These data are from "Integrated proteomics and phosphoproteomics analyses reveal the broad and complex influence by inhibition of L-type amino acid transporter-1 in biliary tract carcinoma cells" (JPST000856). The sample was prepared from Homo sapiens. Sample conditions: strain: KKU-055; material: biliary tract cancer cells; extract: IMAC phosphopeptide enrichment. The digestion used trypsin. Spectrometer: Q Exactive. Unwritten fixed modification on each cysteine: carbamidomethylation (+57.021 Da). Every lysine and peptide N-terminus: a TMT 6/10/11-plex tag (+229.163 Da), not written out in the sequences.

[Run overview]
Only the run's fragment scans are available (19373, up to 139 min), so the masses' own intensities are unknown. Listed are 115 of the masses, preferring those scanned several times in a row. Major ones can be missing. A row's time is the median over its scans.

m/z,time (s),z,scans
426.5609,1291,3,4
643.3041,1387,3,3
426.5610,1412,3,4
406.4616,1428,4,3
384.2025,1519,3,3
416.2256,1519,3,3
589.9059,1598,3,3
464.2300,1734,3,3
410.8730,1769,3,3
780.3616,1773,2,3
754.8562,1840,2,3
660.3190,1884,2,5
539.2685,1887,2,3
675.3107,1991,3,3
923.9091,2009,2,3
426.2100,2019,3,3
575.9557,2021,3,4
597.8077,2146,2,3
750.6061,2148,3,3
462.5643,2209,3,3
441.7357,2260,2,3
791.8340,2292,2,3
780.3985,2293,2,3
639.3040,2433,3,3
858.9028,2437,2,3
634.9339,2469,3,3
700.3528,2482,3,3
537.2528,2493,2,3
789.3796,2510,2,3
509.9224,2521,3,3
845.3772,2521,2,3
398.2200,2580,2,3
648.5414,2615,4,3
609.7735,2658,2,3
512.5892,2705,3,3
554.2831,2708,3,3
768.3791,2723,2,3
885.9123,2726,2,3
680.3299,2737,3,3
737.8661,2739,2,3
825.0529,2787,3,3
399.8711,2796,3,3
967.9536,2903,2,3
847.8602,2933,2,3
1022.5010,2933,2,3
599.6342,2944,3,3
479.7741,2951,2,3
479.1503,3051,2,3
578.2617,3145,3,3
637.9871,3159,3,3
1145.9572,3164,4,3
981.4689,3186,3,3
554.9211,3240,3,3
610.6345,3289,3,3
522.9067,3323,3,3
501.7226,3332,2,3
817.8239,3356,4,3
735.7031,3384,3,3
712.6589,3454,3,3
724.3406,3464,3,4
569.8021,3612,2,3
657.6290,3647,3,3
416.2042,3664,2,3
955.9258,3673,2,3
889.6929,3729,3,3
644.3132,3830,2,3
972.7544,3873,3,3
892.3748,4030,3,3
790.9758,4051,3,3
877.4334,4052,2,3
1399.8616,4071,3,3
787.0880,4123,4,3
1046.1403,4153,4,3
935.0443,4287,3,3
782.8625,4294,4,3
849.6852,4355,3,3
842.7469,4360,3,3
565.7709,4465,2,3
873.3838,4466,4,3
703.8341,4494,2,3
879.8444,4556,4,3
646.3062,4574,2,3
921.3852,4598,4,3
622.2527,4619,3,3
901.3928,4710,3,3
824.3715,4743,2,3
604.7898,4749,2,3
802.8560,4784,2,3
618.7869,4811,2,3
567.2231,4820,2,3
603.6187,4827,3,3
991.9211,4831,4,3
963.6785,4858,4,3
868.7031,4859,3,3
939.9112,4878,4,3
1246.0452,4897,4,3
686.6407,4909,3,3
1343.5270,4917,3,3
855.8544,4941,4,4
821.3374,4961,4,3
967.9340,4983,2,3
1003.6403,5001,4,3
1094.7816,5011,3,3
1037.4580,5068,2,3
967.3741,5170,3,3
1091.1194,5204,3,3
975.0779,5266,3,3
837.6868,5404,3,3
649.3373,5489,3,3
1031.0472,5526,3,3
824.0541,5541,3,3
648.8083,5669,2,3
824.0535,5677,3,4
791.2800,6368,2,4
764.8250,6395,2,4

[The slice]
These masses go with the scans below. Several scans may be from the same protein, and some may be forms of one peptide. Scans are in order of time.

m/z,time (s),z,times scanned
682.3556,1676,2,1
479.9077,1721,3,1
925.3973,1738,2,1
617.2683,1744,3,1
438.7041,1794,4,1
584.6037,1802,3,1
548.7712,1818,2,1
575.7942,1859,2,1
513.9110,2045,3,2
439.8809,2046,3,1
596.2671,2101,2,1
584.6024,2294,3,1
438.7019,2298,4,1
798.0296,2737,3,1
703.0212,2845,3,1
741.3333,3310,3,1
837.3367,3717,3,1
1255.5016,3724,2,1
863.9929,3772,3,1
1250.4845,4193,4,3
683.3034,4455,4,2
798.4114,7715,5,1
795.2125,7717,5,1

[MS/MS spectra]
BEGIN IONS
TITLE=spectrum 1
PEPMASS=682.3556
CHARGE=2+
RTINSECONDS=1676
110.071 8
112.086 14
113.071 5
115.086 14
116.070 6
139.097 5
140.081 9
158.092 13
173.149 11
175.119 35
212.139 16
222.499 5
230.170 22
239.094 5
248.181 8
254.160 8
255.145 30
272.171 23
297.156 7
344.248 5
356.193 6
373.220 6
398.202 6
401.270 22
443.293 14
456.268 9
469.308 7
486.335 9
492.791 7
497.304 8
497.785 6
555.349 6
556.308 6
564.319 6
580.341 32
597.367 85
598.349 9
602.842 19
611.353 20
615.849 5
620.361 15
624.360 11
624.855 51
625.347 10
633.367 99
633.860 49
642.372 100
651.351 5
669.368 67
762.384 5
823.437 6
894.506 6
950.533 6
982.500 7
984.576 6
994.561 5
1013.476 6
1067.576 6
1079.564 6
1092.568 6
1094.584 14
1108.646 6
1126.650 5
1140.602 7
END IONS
Fragment matches: 175.119: y1+ | 272.171: y2+ | 373.220: y3+ | 669.368: y6+ | 443.293: b2+ | 158.092: y1-NH3+ | 254.160: y2-H2O+ | 255.145: y2-NH3+ | 356.193: y3-NH3+ | 651.351: y6-H2O+ | 823.437: y8-H3PO4+ | 497.304: b3-NH3+ | 597.367: b4-H3PO4+ | 994.561: b8-H3PO4+ | 497.785: b8-H3PO4++ | 486.335: a3+ | 633.367: p-H3PO4++ | 297.156: int. PAQ | 398.202: int. PAQT | 112.086: immonium R-NH3 | 230.170: intact tag
Candidate sequences:
  GRAT[+79.9663]PAQTPR (highly likely, 95%)
From: DNA replication licensing factor MCM4 (MCM4, P33991)

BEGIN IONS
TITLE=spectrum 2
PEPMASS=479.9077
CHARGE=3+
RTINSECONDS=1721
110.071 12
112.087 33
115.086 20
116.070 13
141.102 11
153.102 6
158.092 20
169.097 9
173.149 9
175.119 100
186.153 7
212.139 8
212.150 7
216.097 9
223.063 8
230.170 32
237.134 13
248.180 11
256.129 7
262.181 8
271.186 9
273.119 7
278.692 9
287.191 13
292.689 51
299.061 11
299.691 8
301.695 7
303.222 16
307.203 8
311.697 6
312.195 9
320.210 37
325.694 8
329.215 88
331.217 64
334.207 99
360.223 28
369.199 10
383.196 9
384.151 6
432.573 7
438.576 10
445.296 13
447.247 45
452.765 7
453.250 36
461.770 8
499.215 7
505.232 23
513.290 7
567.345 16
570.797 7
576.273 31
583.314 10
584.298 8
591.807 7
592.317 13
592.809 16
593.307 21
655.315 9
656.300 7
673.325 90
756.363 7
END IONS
Fragment matches: 175.119: y1+ | 505.232: y4+ | 576.273: y5+ | 673.325: y6+ | 331.217: b1+ | 292.689: b3++ | 383.196: b4++ | 158.092: y1-NH3+ | 273.119: y2-NH3+ | 655.315: y6-H2O+ | 656.300: y6-NH3+ | 756.363: y7-H3PO4+ | 567.345: b3-NH3+ | 334.207: b4-H3PO4++ | 461.770: b7-H3PO4++ | 583.314: b9-H3PO4++ | 303.222: a1+ | 447.247: p-H3PO4+++ | 141.102: int. PA-CO | 169.097: int. PA | 216.097: int. SQ | 256.129: int. PAS | 499.215: int. PASQD | 112.087: immonium R-NH3 | 230.170: intact tag
Candidate sequences:
  TPRT[+79.9663]PASQDR (almost certain, 99%)
From: Cell division cycle 5-like protein (CDC5L, Q99459)

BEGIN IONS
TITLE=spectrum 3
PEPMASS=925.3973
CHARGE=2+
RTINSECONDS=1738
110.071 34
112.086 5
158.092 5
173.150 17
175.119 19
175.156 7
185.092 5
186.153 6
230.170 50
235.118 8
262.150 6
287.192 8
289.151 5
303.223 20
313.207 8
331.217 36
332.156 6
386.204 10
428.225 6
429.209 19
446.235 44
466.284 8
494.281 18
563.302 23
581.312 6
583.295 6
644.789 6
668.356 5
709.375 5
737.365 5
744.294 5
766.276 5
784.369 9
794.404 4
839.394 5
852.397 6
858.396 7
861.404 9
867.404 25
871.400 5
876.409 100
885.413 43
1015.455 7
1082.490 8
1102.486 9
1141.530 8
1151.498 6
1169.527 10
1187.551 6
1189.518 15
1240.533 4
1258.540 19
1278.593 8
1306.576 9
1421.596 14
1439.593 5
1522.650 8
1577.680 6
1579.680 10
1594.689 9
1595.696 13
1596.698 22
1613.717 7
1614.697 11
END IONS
Fragment matches: 175.119: y1+ | 262.150: y2+ | 446.235: y4+ | 583.295: y5+ | 784.369: y8+ | 871.400: y9+ | 1015.455: y11+ | 1102.486: y12+ | 1189.518: y13+ | 331.217: b1+ | 494.281: b2+ | 158.092: y1-NH3+ | 332.156: y3-NH3+ | 428.225: y4-H2O+ | 429.209: y4-NH3+ | 1258.540: y14-H3PO4+ | 1421.596: y15-H3PO4+ | 563.302: b3-H3PO4+ | 737.365: b5-H3PO4+ | 1082.490: b10-H3PO4+ | 1169.527: b11-H3PO4+ | 1306.576: b12-H3PO4+ | 303.223: a1+ | 466.284: a2+ | 876.409: p-H3PO4++ | 185.092: int. PS | 235.118: int. HP | 110.071: immonium H | 112.086: immonium R-NH3 | 230.170: intact tag
Candidate sequences:
  TYS[+79.9663]SSGSSGGSHPSSR (more likely than not, 80%)
  TYSS[+79.9663]SGSSGGSHPSSR (less likely, 15%)
From: Abl interactor 2 (ABI2, Q9NYB9)

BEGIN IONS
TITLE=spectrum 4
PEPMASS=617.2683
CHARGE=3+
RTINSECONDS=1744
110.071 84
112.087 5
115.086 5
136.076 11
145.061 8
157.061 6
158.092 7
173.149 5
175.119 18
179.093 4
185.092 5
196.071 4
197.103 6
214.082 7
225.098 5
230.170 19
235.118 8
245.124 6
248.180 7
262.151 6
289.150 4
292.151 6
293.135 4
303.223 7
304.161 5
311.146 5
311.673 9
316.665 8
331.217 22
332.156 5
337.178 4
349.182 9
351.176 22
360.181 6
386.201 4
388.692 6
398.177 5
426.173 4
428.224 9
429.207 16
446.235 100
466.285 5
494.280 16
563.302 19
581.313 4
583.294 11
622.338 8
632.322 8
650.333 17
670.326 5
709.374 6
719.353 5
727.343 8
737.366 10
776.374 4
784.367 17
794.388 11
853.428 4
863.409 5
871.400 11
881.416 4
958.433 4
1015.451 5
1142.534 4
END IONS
Fragment matches: 175.119: y1+ | 262.151: y2+ | 349.182: y3+ | 446.235: y4+ | 583.294: y5+ | 292.151: y5++ | 670.326: y6+ | 727.343: y7+ | 784.367: y8+ | 871.400: y9+ | 958.433: y10+ | 1015.451: y11+ | 331.217: b1+ | 494.280: b2+ | 581.313: b3+ | 158.092: y1-NH3+ | 245.124: y2-NH3+ | 332.156: y3-NH3+ | 428.224: y4-H2O+ | 429.207: y4-NH3+ | 563.302: b3-H2O+ | 650.333: b4-H3PO4+ | 737.366: b5-H3PO4+ | 794.388: b6-H3PO4+ | 881.416: b7-H3PO4+ | 303.223: a1+ | 466.285: a2+ | 145.061: int. SG | 185.092: int. PS | 197.103: int. SH-CO | 225.098: int. SH | 235.118: int. HP | 110.071: immonium H | 112.087: immonium R-NH3 | 136.076: immonium Y | 230.170: intact tag
Candidate sequences:
  TYSS[+79.9663]SGSSGGSHPSSR (about even, 50%)
  TYSSS[+79.9663]GSSGGSHPSSR (less likely, 35%)
  TYS[+79.9663]SSGSSGGSHPSSR (less likely, 15%)
From: Abl interactor 2 (ABI2, Q9NYB9)

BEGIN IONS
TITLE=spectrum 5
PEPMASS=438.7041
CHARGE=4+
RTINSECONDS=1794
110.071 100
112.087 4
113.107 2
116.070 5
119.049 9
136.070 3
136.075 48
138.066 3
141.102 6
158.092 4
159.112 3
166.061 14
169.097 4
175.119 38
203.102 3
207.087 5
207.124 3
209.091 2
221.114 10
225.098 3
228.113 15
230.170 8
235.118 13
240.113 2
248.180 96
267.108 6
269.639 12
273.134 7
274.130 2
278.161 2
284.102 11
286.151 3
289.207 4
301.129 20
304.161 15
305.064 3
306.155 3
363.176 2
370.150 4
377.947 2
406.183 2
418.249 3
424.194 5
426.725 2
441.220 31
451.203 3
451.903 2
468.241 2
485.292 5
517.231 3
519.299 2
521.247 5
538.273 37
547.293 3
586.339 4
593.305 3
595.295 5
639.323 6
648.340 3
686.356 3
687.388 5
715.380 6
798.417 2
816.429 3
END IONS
Fragment matches: 175.119: y1+ | 304.161: y2+ | 441.220: y3+ | 221.114: y3++ | 538.273: y4+ | 269.639: y4++ | 639.323: y5+ | 158.092: y1-NH3+ | 286.151: y2-H2O+ | 424.194: y3-NH3+ | 521.247: y4-NH3+ | 207.124: int. PH-CO | 235.118: int. PH | 267.108: int. HE | 305.064: int. HS[+79.9663] | 110.071: immonium H | 112.087: immonium R-NH3 | 136.075: immonium Y | 230.170: intact tag
Candidate sequences:
  YHS[+79.9663]VSTETPHER (less likely, 30%)
  Y[+79.9663]HSVSTETPHER (less likely, 20%)
  YHSVS[+79.9663]TETPHER (less likely, 20%)
  YHSVST[+79.9663]ETPHER (less likely, 15%)
From: TBC1 domain family member 1 (TBC1D1, Q86TI0)

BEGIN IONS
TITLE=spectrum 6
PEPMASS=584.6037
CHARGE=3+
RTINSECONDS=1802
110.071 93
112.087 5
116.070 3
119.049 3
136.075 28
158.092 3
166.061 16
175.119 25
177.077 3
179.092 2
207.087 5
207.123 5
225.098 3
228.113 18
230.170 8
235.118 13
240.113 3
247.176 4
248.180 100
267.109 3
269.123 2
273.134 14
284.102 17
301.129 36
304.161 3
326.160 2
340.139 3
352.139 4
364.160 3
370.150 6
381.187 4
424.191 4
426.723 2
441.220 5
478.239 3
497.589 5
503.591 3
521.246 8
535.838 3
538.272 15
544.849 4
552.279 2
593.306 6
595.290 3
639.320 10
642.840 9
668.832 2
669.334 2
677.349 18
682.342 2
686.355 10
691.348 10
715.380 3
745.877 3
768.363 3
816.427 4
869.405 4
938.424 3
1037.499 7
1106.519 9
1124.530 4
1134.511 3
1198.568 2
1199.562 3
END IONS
Fragment matches: 175.119: y1+ | 304.161: y2+ | 441.220: y3+ | 538.272: y4+ | 639.320: y5+ | 768.363: y6+ | 869.405: y7+ | 158.092: y1-NH3+ | 424.191: y3-NH3+ | 521.246: y4-NH3+ | 938.424: y8-H3PO4+ | 1037.499: y9-H3PO4+ | 1124.530: y10-H3PO4+ | 364.160: int. PHE | 110.071: immonium H | 112.087: immonium R-NH3 | 136.075: immonium Y | 230.170: intact tag
Candidate sequences:
  YHSVS[+79.9663]TETPHER (highly likely, 90%)
From: TBC1 domain family member 1 (TBC1D1, Q86TI0)

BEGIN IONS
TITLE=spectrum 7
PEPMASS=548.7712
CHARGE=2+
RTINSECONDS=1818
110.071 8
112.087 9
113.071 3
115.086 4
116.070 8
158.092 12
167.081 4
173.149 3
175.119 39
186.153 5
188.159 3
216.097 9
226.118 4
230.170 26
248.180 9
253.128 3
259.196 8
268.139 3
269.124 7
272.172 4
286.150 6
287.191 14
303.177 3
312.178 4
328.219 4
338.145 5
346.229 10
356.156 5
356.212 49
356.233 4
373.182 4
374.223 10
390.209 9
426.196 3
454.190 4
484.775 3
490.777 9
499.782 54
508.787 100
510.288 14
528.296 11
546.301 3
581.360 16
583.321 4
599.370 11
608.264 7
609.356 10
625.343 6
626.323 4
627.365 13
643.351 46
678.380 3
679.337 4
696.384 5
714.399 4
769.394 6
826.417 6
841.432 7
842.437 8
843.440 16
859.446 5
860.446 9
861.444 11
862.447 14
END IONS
Fragment matches: 175.119: y1+ | 303.177: y2+ | 390.209: y3+ | 546.301: y5+ | 643.351: y6+ | 287.191: b1+ | 454.190: b2+ | 608.264: b4+ | 158.092: y1-NH3+ | 286.150: y2-NH3+ | 373.182: y3-NH3+ | 625.343: y6-H2O+ | 626.323: y6-NH3+ | 356.212: b2-H3PO4+ | 510.288: b4-H3PO4+ | 609.356: b5-H3PO4+ | 696.384: b6-H3PO4+ | 259.196: a1+ | 426.196: a2+ | 499.782: p-H3PO4++ | 216.097: int. SQ | 112.087: immonium R-NH3 | 230.170: intact tag
Candidate sequences:
  GS[+79.9663]PGVSQR (almost certain, 99%)
From: TBC1 domain family member 1 (TBC1D1, Q86TI0)

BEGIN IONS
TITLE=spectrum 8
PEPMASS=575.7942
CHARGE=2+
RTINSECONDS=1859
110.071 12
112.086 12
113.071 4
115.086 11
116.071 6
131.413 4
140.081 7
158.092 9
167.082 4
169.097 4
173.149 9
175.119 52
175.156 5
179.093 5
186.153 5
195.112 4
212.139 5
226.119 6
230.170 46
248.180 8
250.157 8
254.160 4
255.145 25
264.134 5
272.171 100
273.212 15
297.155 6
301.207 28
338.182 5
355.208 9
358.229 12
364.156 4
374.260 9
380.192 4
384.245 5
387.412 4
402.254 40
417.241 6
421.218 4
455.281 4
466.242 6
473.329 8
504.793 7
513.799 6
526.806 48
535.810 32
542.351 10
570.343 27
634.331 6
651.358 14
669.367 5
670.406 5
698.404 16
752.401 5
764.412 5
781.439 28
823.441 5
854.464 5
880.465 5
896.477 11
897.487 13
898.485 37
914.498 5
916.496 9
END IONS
Fragment matches: 175.119: y1+ | 272.171: y2+ | 301.207: b1+ | 402.254: b2+ | 570.343: b4+ | 698.404: b5+ | 158.092: y1-NH3+ | 254.160: y2-H2O+ | 255.145: y2-NH3+ | 355.208: y3-H3PO4+ | 651.358: y6-H3PO4+ | 752.401: y7-H3PO4+ | 384.245: b2-H2O+ | 781.439: b6-H3PO4+ | 273.212: a1+ | 374.260: a2+ | 542.351: a4+ | 670.406: a5+ | 526.806: p-H3PO4++ | 169.097: int. PA | 297.155: int. PAQ | 112.086: immonium R-NH3 | 230.170: intact tag
Candidate sequences:
  ATPAQT[+79.9663]PR (almost certain, 99%)
From: DNA replication licensing factor MCM4 (MCM4, P33991)

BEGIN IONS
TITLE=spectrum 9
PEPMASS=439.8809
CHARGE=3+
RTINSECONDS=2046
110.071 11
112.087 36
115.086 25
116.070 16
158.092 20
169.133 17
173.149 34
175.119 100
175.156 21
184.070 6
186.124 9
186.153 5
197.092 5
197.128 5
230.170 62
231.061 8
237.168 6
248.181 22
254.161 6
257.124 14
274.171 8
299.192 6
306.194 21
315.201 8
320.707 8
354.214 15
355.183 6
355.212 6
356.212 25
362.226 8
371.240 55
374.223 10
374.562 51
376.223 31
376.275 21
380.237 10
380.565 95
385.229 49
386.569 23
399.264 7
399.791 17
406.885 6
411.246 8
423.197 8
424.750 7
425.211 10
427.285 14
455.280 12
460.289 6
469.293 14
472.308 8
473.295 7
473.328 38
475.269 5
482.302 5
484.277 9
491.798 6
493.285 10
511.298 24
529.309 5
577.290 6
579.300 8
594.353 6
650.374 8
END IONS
Fragment matches: 175.119: y1+ | 371.240: y3+ | 186.124: y3++ | 355.183: b4++ | 158.092: y1-NH3+ | 354.214: y3-NH3+ | 511.298: y5-H3PO4+ | 356.212: b2-H3PO4+ | 455.280: b3-H3PO4+ | 306.194: b4-H3PO4++ | 425.211: b6-H3PO4++ | 112.087: immonium R-NH3 | 230.170: intact tag
Candidate sequences:
  S[+79.9663]GVRGT[+79.9663]PVR (almost certain, 99%)
From: DNA replication licensing factor MCM4 (MCM4, P33991)

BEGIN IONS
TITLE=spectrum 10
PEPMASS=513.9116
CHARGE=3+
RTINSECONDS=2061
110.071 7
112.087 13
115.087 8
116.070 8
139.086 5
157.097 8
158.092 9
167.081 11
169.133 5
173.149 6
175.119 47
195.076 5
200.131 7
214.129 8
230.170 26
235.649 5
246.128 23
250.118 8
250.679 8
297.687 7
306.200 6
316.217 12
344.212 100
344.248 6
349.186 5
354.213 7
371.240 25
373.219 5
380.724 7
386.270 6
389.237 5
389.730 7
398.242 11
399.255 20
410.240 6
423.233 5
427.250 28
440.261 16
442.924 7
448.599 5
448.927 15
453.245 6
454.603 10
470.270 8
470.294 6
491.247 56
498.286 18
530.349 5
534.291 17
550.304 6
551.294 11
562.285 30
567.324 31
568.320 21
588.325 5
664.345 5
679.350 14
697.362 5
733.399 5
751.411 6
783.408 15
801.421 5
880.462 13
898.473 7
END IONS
Fragment matches: 175.119: y1+ | 371.240: y3+ | 344.212: b1+ | 491.247: b2+ | 562.285: b3+ | 158.092: y1-NH3+ | 354.213: y3-NH3+ | 440.261: y4-H3PO4+ | 568.320: y5-H3PO4+ | 783.408: y7-H3PO4+ | 880.462: y8-H3PO4+ | 427.250: b2-CH4SO+ | 498.286: b3-CH4SO+ | 316.217: a1+ | 534.291: a3+ | 112.087: immonium R-NH3 | 230.170: intact tag
Candidate sequences:
  NM[+15.9949]APSQQS[+79.9663]PVR (highly likely, 95%)
From: Abl interactor 2 (ABI2, Q9NYB9)

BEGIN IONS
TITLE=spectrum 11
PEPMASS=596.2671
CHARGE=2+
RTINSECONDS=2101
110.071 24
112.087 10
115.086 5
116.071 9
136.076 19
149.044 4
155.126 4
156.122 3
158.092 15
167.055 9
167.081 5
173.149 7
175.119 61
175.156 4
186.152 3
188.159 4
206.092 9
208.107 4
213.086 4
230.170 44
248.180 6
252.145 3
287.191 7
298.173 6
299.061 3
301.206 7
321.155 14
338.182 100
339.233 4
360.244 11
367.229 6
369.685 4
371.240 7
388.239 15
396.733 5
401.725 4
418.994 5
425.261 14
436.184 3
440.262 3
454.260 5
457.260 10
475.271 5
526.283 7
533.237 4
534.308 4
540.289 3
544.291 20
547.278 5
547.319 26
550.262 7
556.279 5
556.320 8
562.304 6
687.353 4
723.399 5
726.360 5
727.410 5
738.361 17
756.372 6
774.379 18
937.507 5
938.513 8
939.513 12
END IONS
Fragment matches: 175.119: y1+ | 338.182: y2+ | 550.262: y4+ | 287.191: b1+ | 388.239: b2+ | 475.271: b3+ | 158.092: y1-NH3+ | 321.155: y2-NH3+ | 436.184: y3-NH3+ | 533.237: y4-NH3+ | 457.260: b3-H2O+ | 544.291: b4-H3PO4+ | 756.372: b6-H3PO4+ | 360.244: a2+ | 547.278: p-H3PO4++ | 213.086: int. PD | 112.087: immonium R-NH3 | 136.076: immonium Y | 230.170: intact tag
Candidate sequences:
  GTSS[+79.9663]PDYR (highly likely, 95%)
From: TBC1 domain family member 9B (TBC1D9B, Q66K14)

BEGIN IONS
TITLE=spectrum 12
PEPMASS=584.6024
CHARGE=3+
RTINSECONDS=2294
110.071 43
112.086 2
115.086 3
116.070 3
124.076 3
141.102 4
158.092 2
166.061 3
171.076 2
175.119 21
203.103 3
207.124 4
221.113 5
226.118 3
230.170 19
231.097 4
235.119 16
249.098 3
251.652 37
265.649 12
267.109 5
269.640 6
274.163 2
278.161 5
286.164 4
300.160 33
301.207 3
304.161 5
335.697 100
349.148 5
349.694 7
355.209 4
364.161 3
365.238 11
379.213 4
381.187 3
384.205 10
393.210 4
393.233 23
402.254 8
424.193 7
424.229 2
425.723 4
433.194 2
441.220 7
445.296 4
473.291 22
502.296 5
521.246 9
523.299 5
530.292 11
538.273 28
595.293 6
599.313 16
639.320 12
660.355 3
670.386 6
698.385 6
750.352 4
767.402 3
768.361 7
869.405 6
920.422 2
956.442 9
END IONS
The same precursor as scan 6, but 8 min later. A modification may sit on another residue here, which would move the fragments between the two sites. Recurring here: scan 6's y1+, y2+, y3+, y4+, y5+, y6+ and y7+.
Fragment matches: 175.119: y1+ | 304.161: y2+ | 441.220: y3+ | 221.113: y3++ | 538.273: y4+ | 269.640: y4++ | 639.320: y5+ | 768.361: y6+ | 869.405: y7+ | 956.442: y8+ | 393.233: b1+ | 530.292: b2+ | 265.649: b2++ | 349.148: b3++ | 158.092: y1-NH3+ | 424.193: y3-NH3+ | 521.246: y4-NH3+ | 750.352: y6-H2O+ | 599.313: b3-H3PO4+ | 300.160: b3-H3PO4++ | 698.385: b4-H3PO4+ | 349.694: b4-H3PO4++ | 393.210: b5-H3PO4++ | 433.194: b5-H2O++ | 365.238: a1+ | 502.296: a2+ | 203.103: int. TE-CO | 207.124: int. PH-CO | 231.097: int. TE | 235.119: int. PH | 249.098: int. HE-H2O | 267.109: int. HE | 364.161: int. PHE | 110.071: immonium H | 112.086: immonium R-NH3 | 230.170: intact tag
Candidate sequences:
  YHS[+79.9663]VSTETPHER (almost certain, 99%)
From: TBC1 domain family member 1 (TBC1D1, Q86TI0)

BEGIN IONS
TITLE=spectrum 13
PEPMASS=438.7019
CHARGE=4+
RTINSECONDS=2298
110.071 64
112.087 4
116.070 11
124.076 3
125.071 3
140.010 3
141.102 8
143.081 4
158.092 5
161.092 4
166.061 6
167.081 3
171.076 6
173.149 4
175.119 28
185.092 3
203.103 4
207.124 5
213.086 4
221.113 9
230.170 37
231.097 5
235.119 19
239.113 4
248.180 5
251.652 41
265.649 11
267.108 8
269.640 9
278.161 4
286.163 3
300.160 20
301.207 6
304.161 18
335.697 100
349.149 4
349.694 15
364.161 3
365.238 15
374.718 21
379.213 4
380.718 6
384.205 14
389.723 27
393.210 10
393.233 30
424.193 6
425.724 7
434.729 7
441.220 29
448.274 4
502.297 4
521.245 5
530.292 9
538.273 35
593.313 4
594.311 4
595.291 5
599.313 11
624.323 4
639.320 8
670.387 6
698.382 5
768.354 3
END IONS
Same neutral mass as scan 12, in a different charge state and at about the same time. Shared peaks include scan 12's b3++, y1+, y2+, y3+, y3++, y4+, y4++ and y5+.
Fragment matches: 175.119: y1+ | 304.161: y2+ | 441.220: y3+ | 221.113: y3++ | 538.273: y4+ | 269.640: y4++ | 639.320: y5+ | 393.233: b1+ | 530.292: b2+ | 265.649: b2++ | 349.149: b3++ | 158.092: y1-NH3+ | 424.193: y3-NH3+ | 521.245: y4-NH3+ | 599.313: b3-H3PO4+ | 300.160: b3-H3PO4++ | 698.382: b4-H3PO4+ | 349.694: b4-H3PO4++ | 393.210: b5-H3PO4++ | 365.238: a1+ | 502.297: a2+ | 203.103: int. TE-CO | 207.124: int. PH-CO | 213.086: int. TE-H2O | 231.097: int. TE | 235.119: int. PH | 239.113: int. HE-CO | 267.108: int. HE | 364.161: int. PHE | 110.071: immonium H | 112.087: immonium R-NH3 | 230.170: intact tag
Candidate sequences:
  YHS[+79.9663]VSTETPHER (highly likely, 90%)
From: TBC1 domain family member 1 (TBC1D1, Q86TI0)

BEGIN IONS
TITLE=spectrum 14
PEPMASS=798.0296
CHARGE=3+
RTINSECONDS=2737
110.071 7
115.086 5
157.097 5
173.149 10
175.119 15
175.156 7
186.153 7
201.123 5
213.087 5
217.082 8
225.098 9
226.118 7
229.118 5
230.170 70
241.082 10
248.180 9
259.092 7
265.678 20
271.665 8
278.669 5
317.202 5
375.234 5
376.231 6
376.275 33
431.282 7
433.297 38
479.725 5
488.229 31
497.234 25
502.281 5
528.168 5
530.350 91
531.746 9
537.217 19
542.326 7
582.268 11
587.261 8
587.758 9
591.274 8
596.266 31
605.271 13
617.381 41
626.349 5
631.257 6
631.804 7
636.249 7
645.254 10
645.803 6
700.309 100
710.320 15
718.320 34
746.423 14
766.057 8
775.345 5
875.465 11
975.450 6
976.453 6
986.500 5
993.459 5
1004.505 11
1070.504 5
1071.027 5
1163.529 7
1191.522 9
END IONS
Fragment matches: 376.275: y1+ | 433.297: y2+ | 530.350: y3+ | 265.678: y3++ | 617.381: y4+ | 746.423: y5+ | 875.465: y6+ | 1004.505: y7+ | 317.202: b1+ | 537.217: b7++ | 645.254: b9++ | 986.500: y7-H2O+ | 542.326: b3-H3PO4+ | 271.665: b3-H3PO4++ | 975.450: b7-H3PO4+ | 488.229: b7-H3PO4++ | 531.746: b8-H3PO4++ | 1191.522: b9-H3PO4+ | 596.266: b9-H3PO4++ | 636.249: b9-H2O++ | 645.803: b10-H3PO4++ | 710.320: b11-H3PO4++ | 201.123: int. EV-CO | 217.082: int. SE | 229.118: int. EV | 241.082: int. EE-H2O | 259.092: int. EE | 230.170: intact tag | 976.453: b7-H3PO4+ M+1
Candidate sequences:
  SRS[+79.9663]TCGDSEVEEESPGK (highly likely, 85%)
From: Bromodomain-containing protein 1 (BRD1, O95696)

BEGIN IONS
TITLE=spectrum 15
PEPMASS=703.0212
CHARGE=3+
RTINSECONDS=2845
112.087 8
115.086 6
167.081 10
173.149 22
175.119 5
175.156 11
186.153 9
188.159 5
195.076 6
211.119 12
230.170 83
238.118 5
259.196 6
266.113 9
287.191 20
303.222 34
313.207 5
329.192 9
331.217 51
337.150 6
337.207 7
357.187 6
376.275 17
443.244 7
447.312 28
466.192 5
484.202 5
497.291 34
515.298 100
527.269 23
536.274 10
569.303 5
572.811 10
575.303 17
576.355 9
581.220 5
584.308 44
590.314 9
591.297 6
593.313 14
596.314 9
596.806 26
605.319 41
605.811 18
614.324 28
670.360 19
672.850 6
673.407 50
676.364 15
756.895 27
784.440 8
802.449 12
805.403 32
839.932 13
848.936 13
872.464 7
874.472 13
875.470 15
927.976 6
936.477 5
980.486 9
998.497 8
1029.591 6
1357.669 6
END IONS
Fragment matches: 376.275: y1+ | 447.312: y2+ | 576.355: y3+ | 673.407: y4+ | 337.207: y4++ | 802.449: y5+ | 1029.591: y7+ | 515.298: y7++ | 572.811: y8++ | 672.850: y10++ | 756.895: y12++ | 331.217: b1+ | 784.440: y5-H2O+ | 839.932: y14-H3PO4++ | 497.291: b3-H3PO4+ | 980.486: b8-H3PO4+ | 303.222: a1+ | 670.360: p-H3PO4+++ | 357.187: int. ARE | 484.202: int. PAAED | 112.087: immonium R-NH3 | 230.170: intact tag
Candidate sequences:
  TPS[+79.9663]PAAEDAREPEAK (almost certain, 98%)
From: Symplekin (SYMPK, Q92797)

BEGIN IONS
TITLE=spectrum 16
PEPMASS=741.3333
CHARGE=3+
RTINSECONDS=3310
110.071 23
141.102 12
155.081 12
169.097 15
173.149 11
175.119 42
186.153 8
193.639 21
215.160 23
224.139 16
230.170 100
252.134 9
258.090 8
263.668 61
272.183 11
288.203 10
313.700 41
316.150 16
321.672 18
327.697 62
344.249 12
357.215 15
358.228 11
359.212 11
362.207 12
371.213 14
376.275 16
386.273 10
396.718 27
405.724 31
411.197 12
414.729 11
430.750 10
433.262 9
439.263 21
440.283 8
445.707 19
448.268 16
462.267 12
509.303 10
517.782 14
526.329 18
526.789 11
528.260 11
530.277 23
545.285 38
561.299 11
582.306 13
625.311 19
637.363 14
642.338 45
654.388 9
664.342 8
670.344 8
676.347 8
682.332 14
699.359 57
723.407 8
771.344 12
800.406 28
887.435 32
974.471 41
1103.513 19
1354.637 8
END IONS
Fragment matches: 175.119: y1+ | 288.203: y2+ | 545.285: y4+ | 642.338: y5+ | 321.672: y5++ | 699.359: y6+ | 800.406: y7+ | 887.435: y8+ | 974.471: y9+ | 1103.513: y10+ | 386.273: b1+ | 193.639: b1++ | 528.260: y4-NH3+ | 625.311: y5-NH3+ | 682.332: y6-NH3+ | 440.283: b2-NH3+ | 526.329: b3-H3PO4+ | 263.668: b3-H3PO4++ | 654.388: b4-H3PO4+ | 327.697: b4-H3PO4++ | 411.197: b5-H3PO4++ | 155.081: int. GP | 252.134: int. GPP | 258.090: int. PC | 230.170: intact tag
Candidate sequences:
  RAS[+79.9663]QS[+79.9663]SLESSTGPPCIR (about even, 55%)
  RAS[+79.9663]QSS[+79.9663]LESSTGPPCIR (about even, 40%)
From: Regulating synaptic membrane exocytosis protein 1 (RIMS1, Q86UR5)

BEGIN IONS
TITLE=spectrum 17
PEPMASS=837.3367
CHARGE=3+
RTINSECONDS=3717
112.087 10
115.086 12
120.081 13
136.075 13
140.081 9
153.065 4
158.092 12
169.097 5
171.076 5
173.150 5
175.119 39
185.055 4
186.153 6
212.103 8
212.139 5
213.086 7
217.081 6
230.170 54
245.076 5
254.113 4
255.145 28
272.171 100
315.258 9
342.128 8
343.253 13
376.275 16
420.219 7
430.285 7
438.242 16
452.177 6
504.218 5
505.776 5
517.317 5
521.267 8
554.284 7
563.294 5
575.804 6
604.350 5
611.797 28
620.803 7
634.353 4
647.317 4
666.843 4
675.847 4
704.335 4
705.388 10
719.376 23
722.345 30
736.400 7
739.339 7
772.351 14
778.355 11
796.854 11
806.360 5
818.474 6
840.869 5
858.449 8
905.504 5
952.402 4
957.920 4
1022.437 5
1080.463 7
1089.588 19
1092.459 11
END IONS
Fragment matches: 175.119: y1+ | 272.171: y2+ | 722.345: y6+ | 952.402: y8+ | 343.253: b1+ | 430.285: b2+ | 517.317: b3+ | 604.350: b4+ | 719.376: b5+ | 438.242: b6++ | 158.092: y1-NH3+ | 255.145: y2-NH3+ | 704.335: y6-H2O+ | 1092.459: y10-H3PO4+ | 858.449: b6-NH3+ | 554.284: b8-H3PO4++ | 611.797: b9-H3PO4++ | 647.317: b10-H3PO4++ | 315.258: a1+ | 217.081: int. SE | 112.087: immonium R-NH3 | 120.081: immonium F | 136.075: immonium Y | 230.170: intact tag
Candidate sequences:
  LSSSDRYS[+79.9663]DAS[+79.9663]DDSFSEPR (almost certain, 98%)
From: CTP synthase 2 (CTPS2, Q9NRF8)

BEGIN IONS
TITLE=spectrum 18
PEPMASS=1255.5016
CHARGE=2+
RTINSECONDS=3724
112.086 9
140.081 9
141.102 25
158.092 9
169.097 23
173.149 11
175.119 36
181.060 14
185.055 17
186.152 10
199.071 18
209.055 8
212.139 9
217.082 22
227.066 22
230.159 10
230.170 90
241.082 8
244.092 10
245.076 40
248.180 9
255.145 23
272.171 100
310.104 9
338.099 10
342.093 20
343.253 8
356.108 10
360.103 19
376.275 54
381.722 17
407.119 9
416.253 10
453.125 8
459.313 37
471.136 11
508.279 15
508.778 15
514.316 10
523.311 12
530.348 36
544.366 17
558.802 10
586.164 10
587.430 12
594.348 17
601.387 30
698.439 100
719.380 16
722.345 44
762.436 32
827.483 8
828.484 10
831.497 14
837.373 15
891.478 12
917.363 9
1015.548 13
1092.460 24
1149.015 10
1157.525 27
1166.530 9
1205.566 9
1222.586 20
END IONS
Same neutral mass as scan 17, at another charge and at about the same time. The peaks in common include that scan's b1+, b5+, y1+, y2+ and y6+.
Fragment matches: 175.119: y1+ | 272.171: y2+ | 722.345: y6+ | 837.373: y7+ | 343.253: b1+ | 719.380: b5+ | 158.092: y1-NH3+ | 255.145: y2-NH3+ | 1092.460: y10-H3PO4+ | 1222.586: b9-H3PO4+ | 112.086: immonium R-NH3 | 230.170: intact tag
Candidate sequences:
  LSSSDRYS[+79.9663]DAS[+79.9663]DDSFSEPR (about even, 60%)
  LSSS[+79.9663]DRYSDAS[+79.9663]DDSFSEPR (less likely, 15%)
  LS[+79.9663]SSDRYSDAS[+79.9663]DDSFSEPR (less likely, 5%)
  LSS[+79.9663]SDRYSDAS[+79.9663]DDSFSEPR (less likely, 5%)
From: CTP synthase 2 (CTPS2, Q9NRF8)

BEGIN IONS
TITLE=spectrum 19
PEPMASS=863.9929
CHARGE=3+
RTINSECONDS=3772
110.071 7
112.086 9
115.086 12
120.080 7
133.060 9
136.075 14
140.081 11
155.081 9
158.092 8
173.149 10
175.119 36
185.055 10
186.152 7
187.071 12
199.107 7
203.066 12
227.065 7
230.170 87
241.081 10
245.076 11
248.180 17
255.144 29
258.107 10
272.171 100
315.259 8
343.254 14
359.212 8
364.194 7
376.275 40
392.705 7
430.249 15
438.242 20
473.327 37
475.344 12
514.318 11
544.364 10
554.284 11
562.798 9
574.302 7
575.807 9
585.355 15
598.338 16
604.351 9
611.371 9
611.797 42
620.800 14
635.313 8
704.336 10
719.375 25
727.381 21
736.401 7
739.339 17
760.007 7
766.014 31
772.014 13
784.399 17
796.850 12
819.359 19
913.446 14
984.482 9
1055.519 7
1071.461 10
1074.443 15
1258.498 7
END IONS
Against scan 17, this peptide measures about 79.97 Da heavier. Shared peaks include that scan's b1+, b4+, b5+, b6++, y1+ and y2+.
Fragment matches: 175.119: y1+ | 272.171: y2+ | 635.313: y5+ | 343.254: b1+ | 604.351: b4+ | 719.375: b5+ | 438.242: b6++ | 158.092: y1-NH3+ | 255.144: y2-NH3+ | 704.336: y6-H3PO4+ | 819.359: y7-H3PO4+ | 554.284: b8-H3PO4++ | 611.797: b9-H3PO4++ | 315.259: a1+ | 112.086: immonium R-NH3 | 120.080: immonium F | 136.075: immonium Y | 230.170: intact tag
Candidate sequences:
  LSSSDRYS[+79.9663]DAS[+79.9663]DDS[+79.9663]FSEPR (more likely than not, 80%)
From: CTP synthase 2 (CTPS2, Q9NRF8), if the peptide is right

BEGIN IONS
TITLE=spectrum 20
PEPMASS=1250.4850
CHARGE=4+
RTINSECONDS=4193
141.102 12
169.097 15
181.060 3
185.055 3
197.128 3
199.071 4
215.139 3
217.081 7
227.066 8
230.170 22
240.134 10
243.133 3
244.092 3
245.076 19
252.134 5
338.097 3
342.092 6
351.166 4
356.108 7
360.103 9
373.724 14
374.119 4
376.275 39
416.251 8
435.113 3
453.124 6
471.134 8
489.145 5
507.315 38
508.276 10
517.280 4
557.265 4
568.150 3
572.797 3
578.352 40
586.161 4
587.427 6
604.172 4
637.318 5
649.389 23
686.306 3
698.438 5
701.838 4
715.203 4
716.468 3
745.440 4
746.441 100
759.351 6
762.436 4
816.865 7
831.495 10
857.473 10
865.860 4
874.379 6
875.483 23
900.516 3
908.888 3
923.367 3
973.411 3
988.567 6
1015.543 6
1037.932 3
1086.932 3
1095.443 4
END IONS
Fragment matches: no assignments
Candidate sequences: unassigned

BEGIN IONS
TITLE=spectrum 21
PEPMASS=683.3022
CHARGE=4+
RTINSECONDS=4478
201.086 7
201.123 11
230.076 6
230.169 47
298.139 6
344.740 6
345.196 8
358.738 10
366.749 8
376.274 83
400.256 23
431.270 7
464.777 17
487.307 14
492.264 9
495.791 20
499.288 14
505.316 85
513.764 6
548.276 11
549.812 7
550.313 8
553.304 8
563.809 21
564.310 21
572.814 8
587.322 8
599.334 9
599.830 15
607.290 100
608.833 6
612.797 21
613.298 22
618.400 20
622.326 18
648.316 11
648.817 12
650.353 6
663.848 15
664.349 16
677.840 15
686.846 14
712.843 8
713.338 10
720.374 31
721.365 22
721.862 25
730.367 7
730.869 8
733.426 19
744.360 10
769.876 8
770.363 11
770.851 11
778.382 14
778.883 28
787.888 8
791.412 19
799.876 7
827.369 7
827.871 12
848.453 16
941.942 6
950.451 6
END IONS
Fragment matches: 376.274: y1+ | 366.749: y4++ | 431.270: y5++ | 495.791: y6++ | 553.304: y7++ | 345.196: b1+ | 492.264: b2+ | 607.290: b3+ | 720.374: b4+ | 791.412: b5+ | 230.169: intact tag
Candidate sequences:
  DFDIAEQNES[+79.9663]S[+79.9663]DEESLRK (almost certain, 99%)
From: DnaJ homolog subfamily C member 1 (DNAJC1, Q96KC8)

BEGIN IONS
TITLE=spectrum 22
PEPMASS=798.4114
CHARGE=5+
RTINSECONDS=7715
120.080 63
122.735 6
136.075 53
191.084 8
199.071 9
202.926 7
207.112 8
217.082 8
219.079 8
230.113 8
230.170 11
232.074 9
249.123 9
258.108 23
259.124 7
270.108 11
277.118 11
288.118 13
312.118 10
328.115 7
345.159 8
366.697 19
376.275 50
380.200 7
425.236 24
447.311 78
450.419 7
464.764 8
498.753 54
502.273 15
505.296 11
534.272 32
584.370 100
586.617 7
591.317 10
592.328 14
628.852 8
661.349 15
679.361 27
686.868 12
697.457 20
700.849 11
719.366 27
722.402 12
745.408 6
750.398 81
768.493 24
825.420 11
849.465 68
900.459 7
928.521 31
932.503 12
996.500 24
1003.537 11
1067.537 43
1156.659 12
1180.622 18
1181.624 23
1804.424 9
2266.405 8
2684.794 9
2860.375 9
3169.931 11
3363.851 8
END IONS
Fragment matches: 376.275: y1+ | 447.311: y2+ | 584.370: y3+ | 697.457: y4+ | 768.493: y5+ | 928.521: y6+ | 464.764: y6++ | 628.852: y9++ | 505.296: b2+ | 592.328: b3+ | 679.361: b4+ | 750.398: b5+ | 849.465: b6+ | 996.500: b7+ | 1067.537: b8+ | 1180.622: b9+ | 900.459: y14-H2O++ | 661.349: b4-H2O+ | 932.503: b7-CH4SO+ | 1003.537: b8-CH4SO+ | 722.402: a5+ | 191.084: int. M[+15.9949]A-CO | 199.071: int. SE-H2O | 217.082: int. SE | 219.079: int. M[+15.9949]A | 230.113: int. QE-CO | 232.074: int. CA | 249.123: int. FE-CO | 258.108: int. QE | 270.108: int. EAS-H2O | 277.118: int. FE | 288.118: int. EAS | 345.159: int. LCA | 120.080: immonium F | 136.075: immonium Y | 230.170: intact tag | 1181.624: b9+ M+1
Candidate sequences:
  FQSSAVM[+15.9949]ALQEASEAYLVGLFEDTNLCAIHAK (highly likely, 90%)
From: Histone H3.2 (H3C15, Q71DI3)

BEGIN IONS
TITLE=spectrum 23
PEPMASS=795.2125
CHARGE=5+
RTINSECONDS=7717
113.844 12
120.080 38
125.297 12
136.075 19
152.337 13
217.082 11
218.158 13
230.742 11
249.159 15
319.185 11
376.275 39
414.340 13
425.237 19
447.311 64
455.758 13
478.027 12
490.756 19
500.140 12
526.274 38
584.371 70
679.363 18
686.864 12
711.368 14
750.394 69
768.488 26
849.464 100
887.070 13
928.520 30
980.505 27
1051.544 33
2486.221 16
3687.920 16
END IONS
Against scan 22, the neutral mass is about 15.99 Da lighter. The peaks in common include that scan's b4+, b5+, b6+, y1+, y2+, y3+, y5+ and y6+. Moved by the same mass: that scan's b7+ to 980.505, b8+ to 1051.544.
Fragment matches: 376.275: y1+ | 447.311: y2+ | 584.371: y3+ | 768.488: y5+ | 928.520: y6+ | 679.363: b4+ | 750.394: b5+ | 849.464: b6+ | 980.505: b7+ | 1051.544: b8+ | 217.082: int. SE | 120.080: immonium F | 136.075: immonium Y
Candidate sequences:
  FQSSAVMALQEASEAYLVGLFEDTNLCAIHAK (highly likely, 90%)
From: Histone H3.2 (H3C15, Q71DI3)

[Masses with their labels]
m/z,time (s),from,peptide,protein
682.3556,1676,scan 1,GRAT[+79.9663]PAQTPR,MCM4
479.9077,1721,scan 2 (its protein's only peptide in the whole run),TPRT[+79.9663]PASQDR,CDC5L (rests on one peptide)
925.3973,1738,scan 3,TYS[+79.9663]SSGSSGGSHPSSR (site uncertain),ABI2
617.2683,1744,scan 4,TYSS[+79.9663]SGSSGGSHPSSR (site uncertain),ABI2
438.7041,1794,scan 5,YHS[+79.9663]VSTETPHER (site uncertain),TBC1D1
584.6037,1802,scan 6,YHSVS[+79.9663]TETPHER,TBC1D1
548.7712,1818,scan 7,GS[+79.9663]PGVSQR,TBC1D1
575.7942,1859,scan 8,ATPAQT[+79.9663]PR,MCM4
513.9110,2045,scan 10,NM[+15.9949]APSQQS[+79.9663]PVR,ABI2
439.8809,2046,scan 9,S[+79.9663]GVRGT[+79.9663]PVR,MCM4
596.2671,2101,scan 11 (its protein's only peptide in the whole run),GTSS[+79.9663]PDYR,TBC1D9B (rests on one peptide)
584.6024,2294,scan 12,YHS[+79.9663]VSTETPHER,TBC1D1
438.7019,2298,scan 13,YHS[+79.9663]VSTETPHER,TBC1D1
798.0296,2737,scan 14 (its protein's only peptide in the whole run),SRS[+79.9663]TCGDSEVEEESPGK,BRD1 (rests on one peptide)
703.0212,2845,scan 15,TPS[+79.9663]PAAEDAREPEAK,SYMPK
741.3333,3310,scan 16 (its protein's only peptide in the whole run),RAS[+79.9663]QS[+79.9663]SLESSTGPPCIR (site uncertain),RIMS1 (rests on one peptide)
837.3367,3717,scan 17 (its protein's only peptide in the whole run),LSSSDRYS[+79.9663]DAS[+79.9663]DDSFSEPR,CTPS2 (rests on one peptide)
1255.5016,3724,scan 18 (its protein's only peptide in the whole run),LSSSDRYS[+79.9663]DAS[+79.9663]DDSFSEPR (site uncertain),CTPS2 (rests on one peptide)
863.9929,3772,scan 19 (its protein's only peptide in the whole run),LSSSDRYS[+79.9663]DAS[+79.9663]DDS[+79.9663]FSEPR (uncertain),"CTPS2, if the peptide is right (rests on one peptide)"
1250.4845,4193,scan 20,unassigned,-
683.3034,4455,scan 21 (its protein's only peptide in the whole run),DFDIAEQNES[+79.9663]S[+79.9663]DEESLRK,DNAJC1 (rests on one peptide)
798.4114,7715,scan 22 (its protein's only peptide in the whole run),FQSSAVM[+15.9949]ALQEASEAYLVGLFEDTNLCAIHAK,H3C15 (rests on one peptide)
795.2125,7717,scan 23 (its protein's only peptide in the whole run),FQSSAVMALQEASEAYLVGLFEDTNLCAIHAK,H3C15 (rests on one peptide)

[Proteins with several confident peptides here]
- Scans 1, 8 and 9: 3 peptides of DNA replication licensing factor MCM4 (MCM4, P33991). These scans cover residues 16-25 and 105-113 of its 863 residues.
- Scans 3, 4 and 10: 2 peptides of Abl interactor 2 (ABI2, Q9NYB9). These scans cover residues 220-230 and 240-255 of its 513 residues.
- Scans 5, 6, 7, 12 and 13: 2 peptides of TBC1 domain family member 1 (TBC1D1, Q86TI0). These scans cover residues 613-620 and 625-636 of its 1168 residues.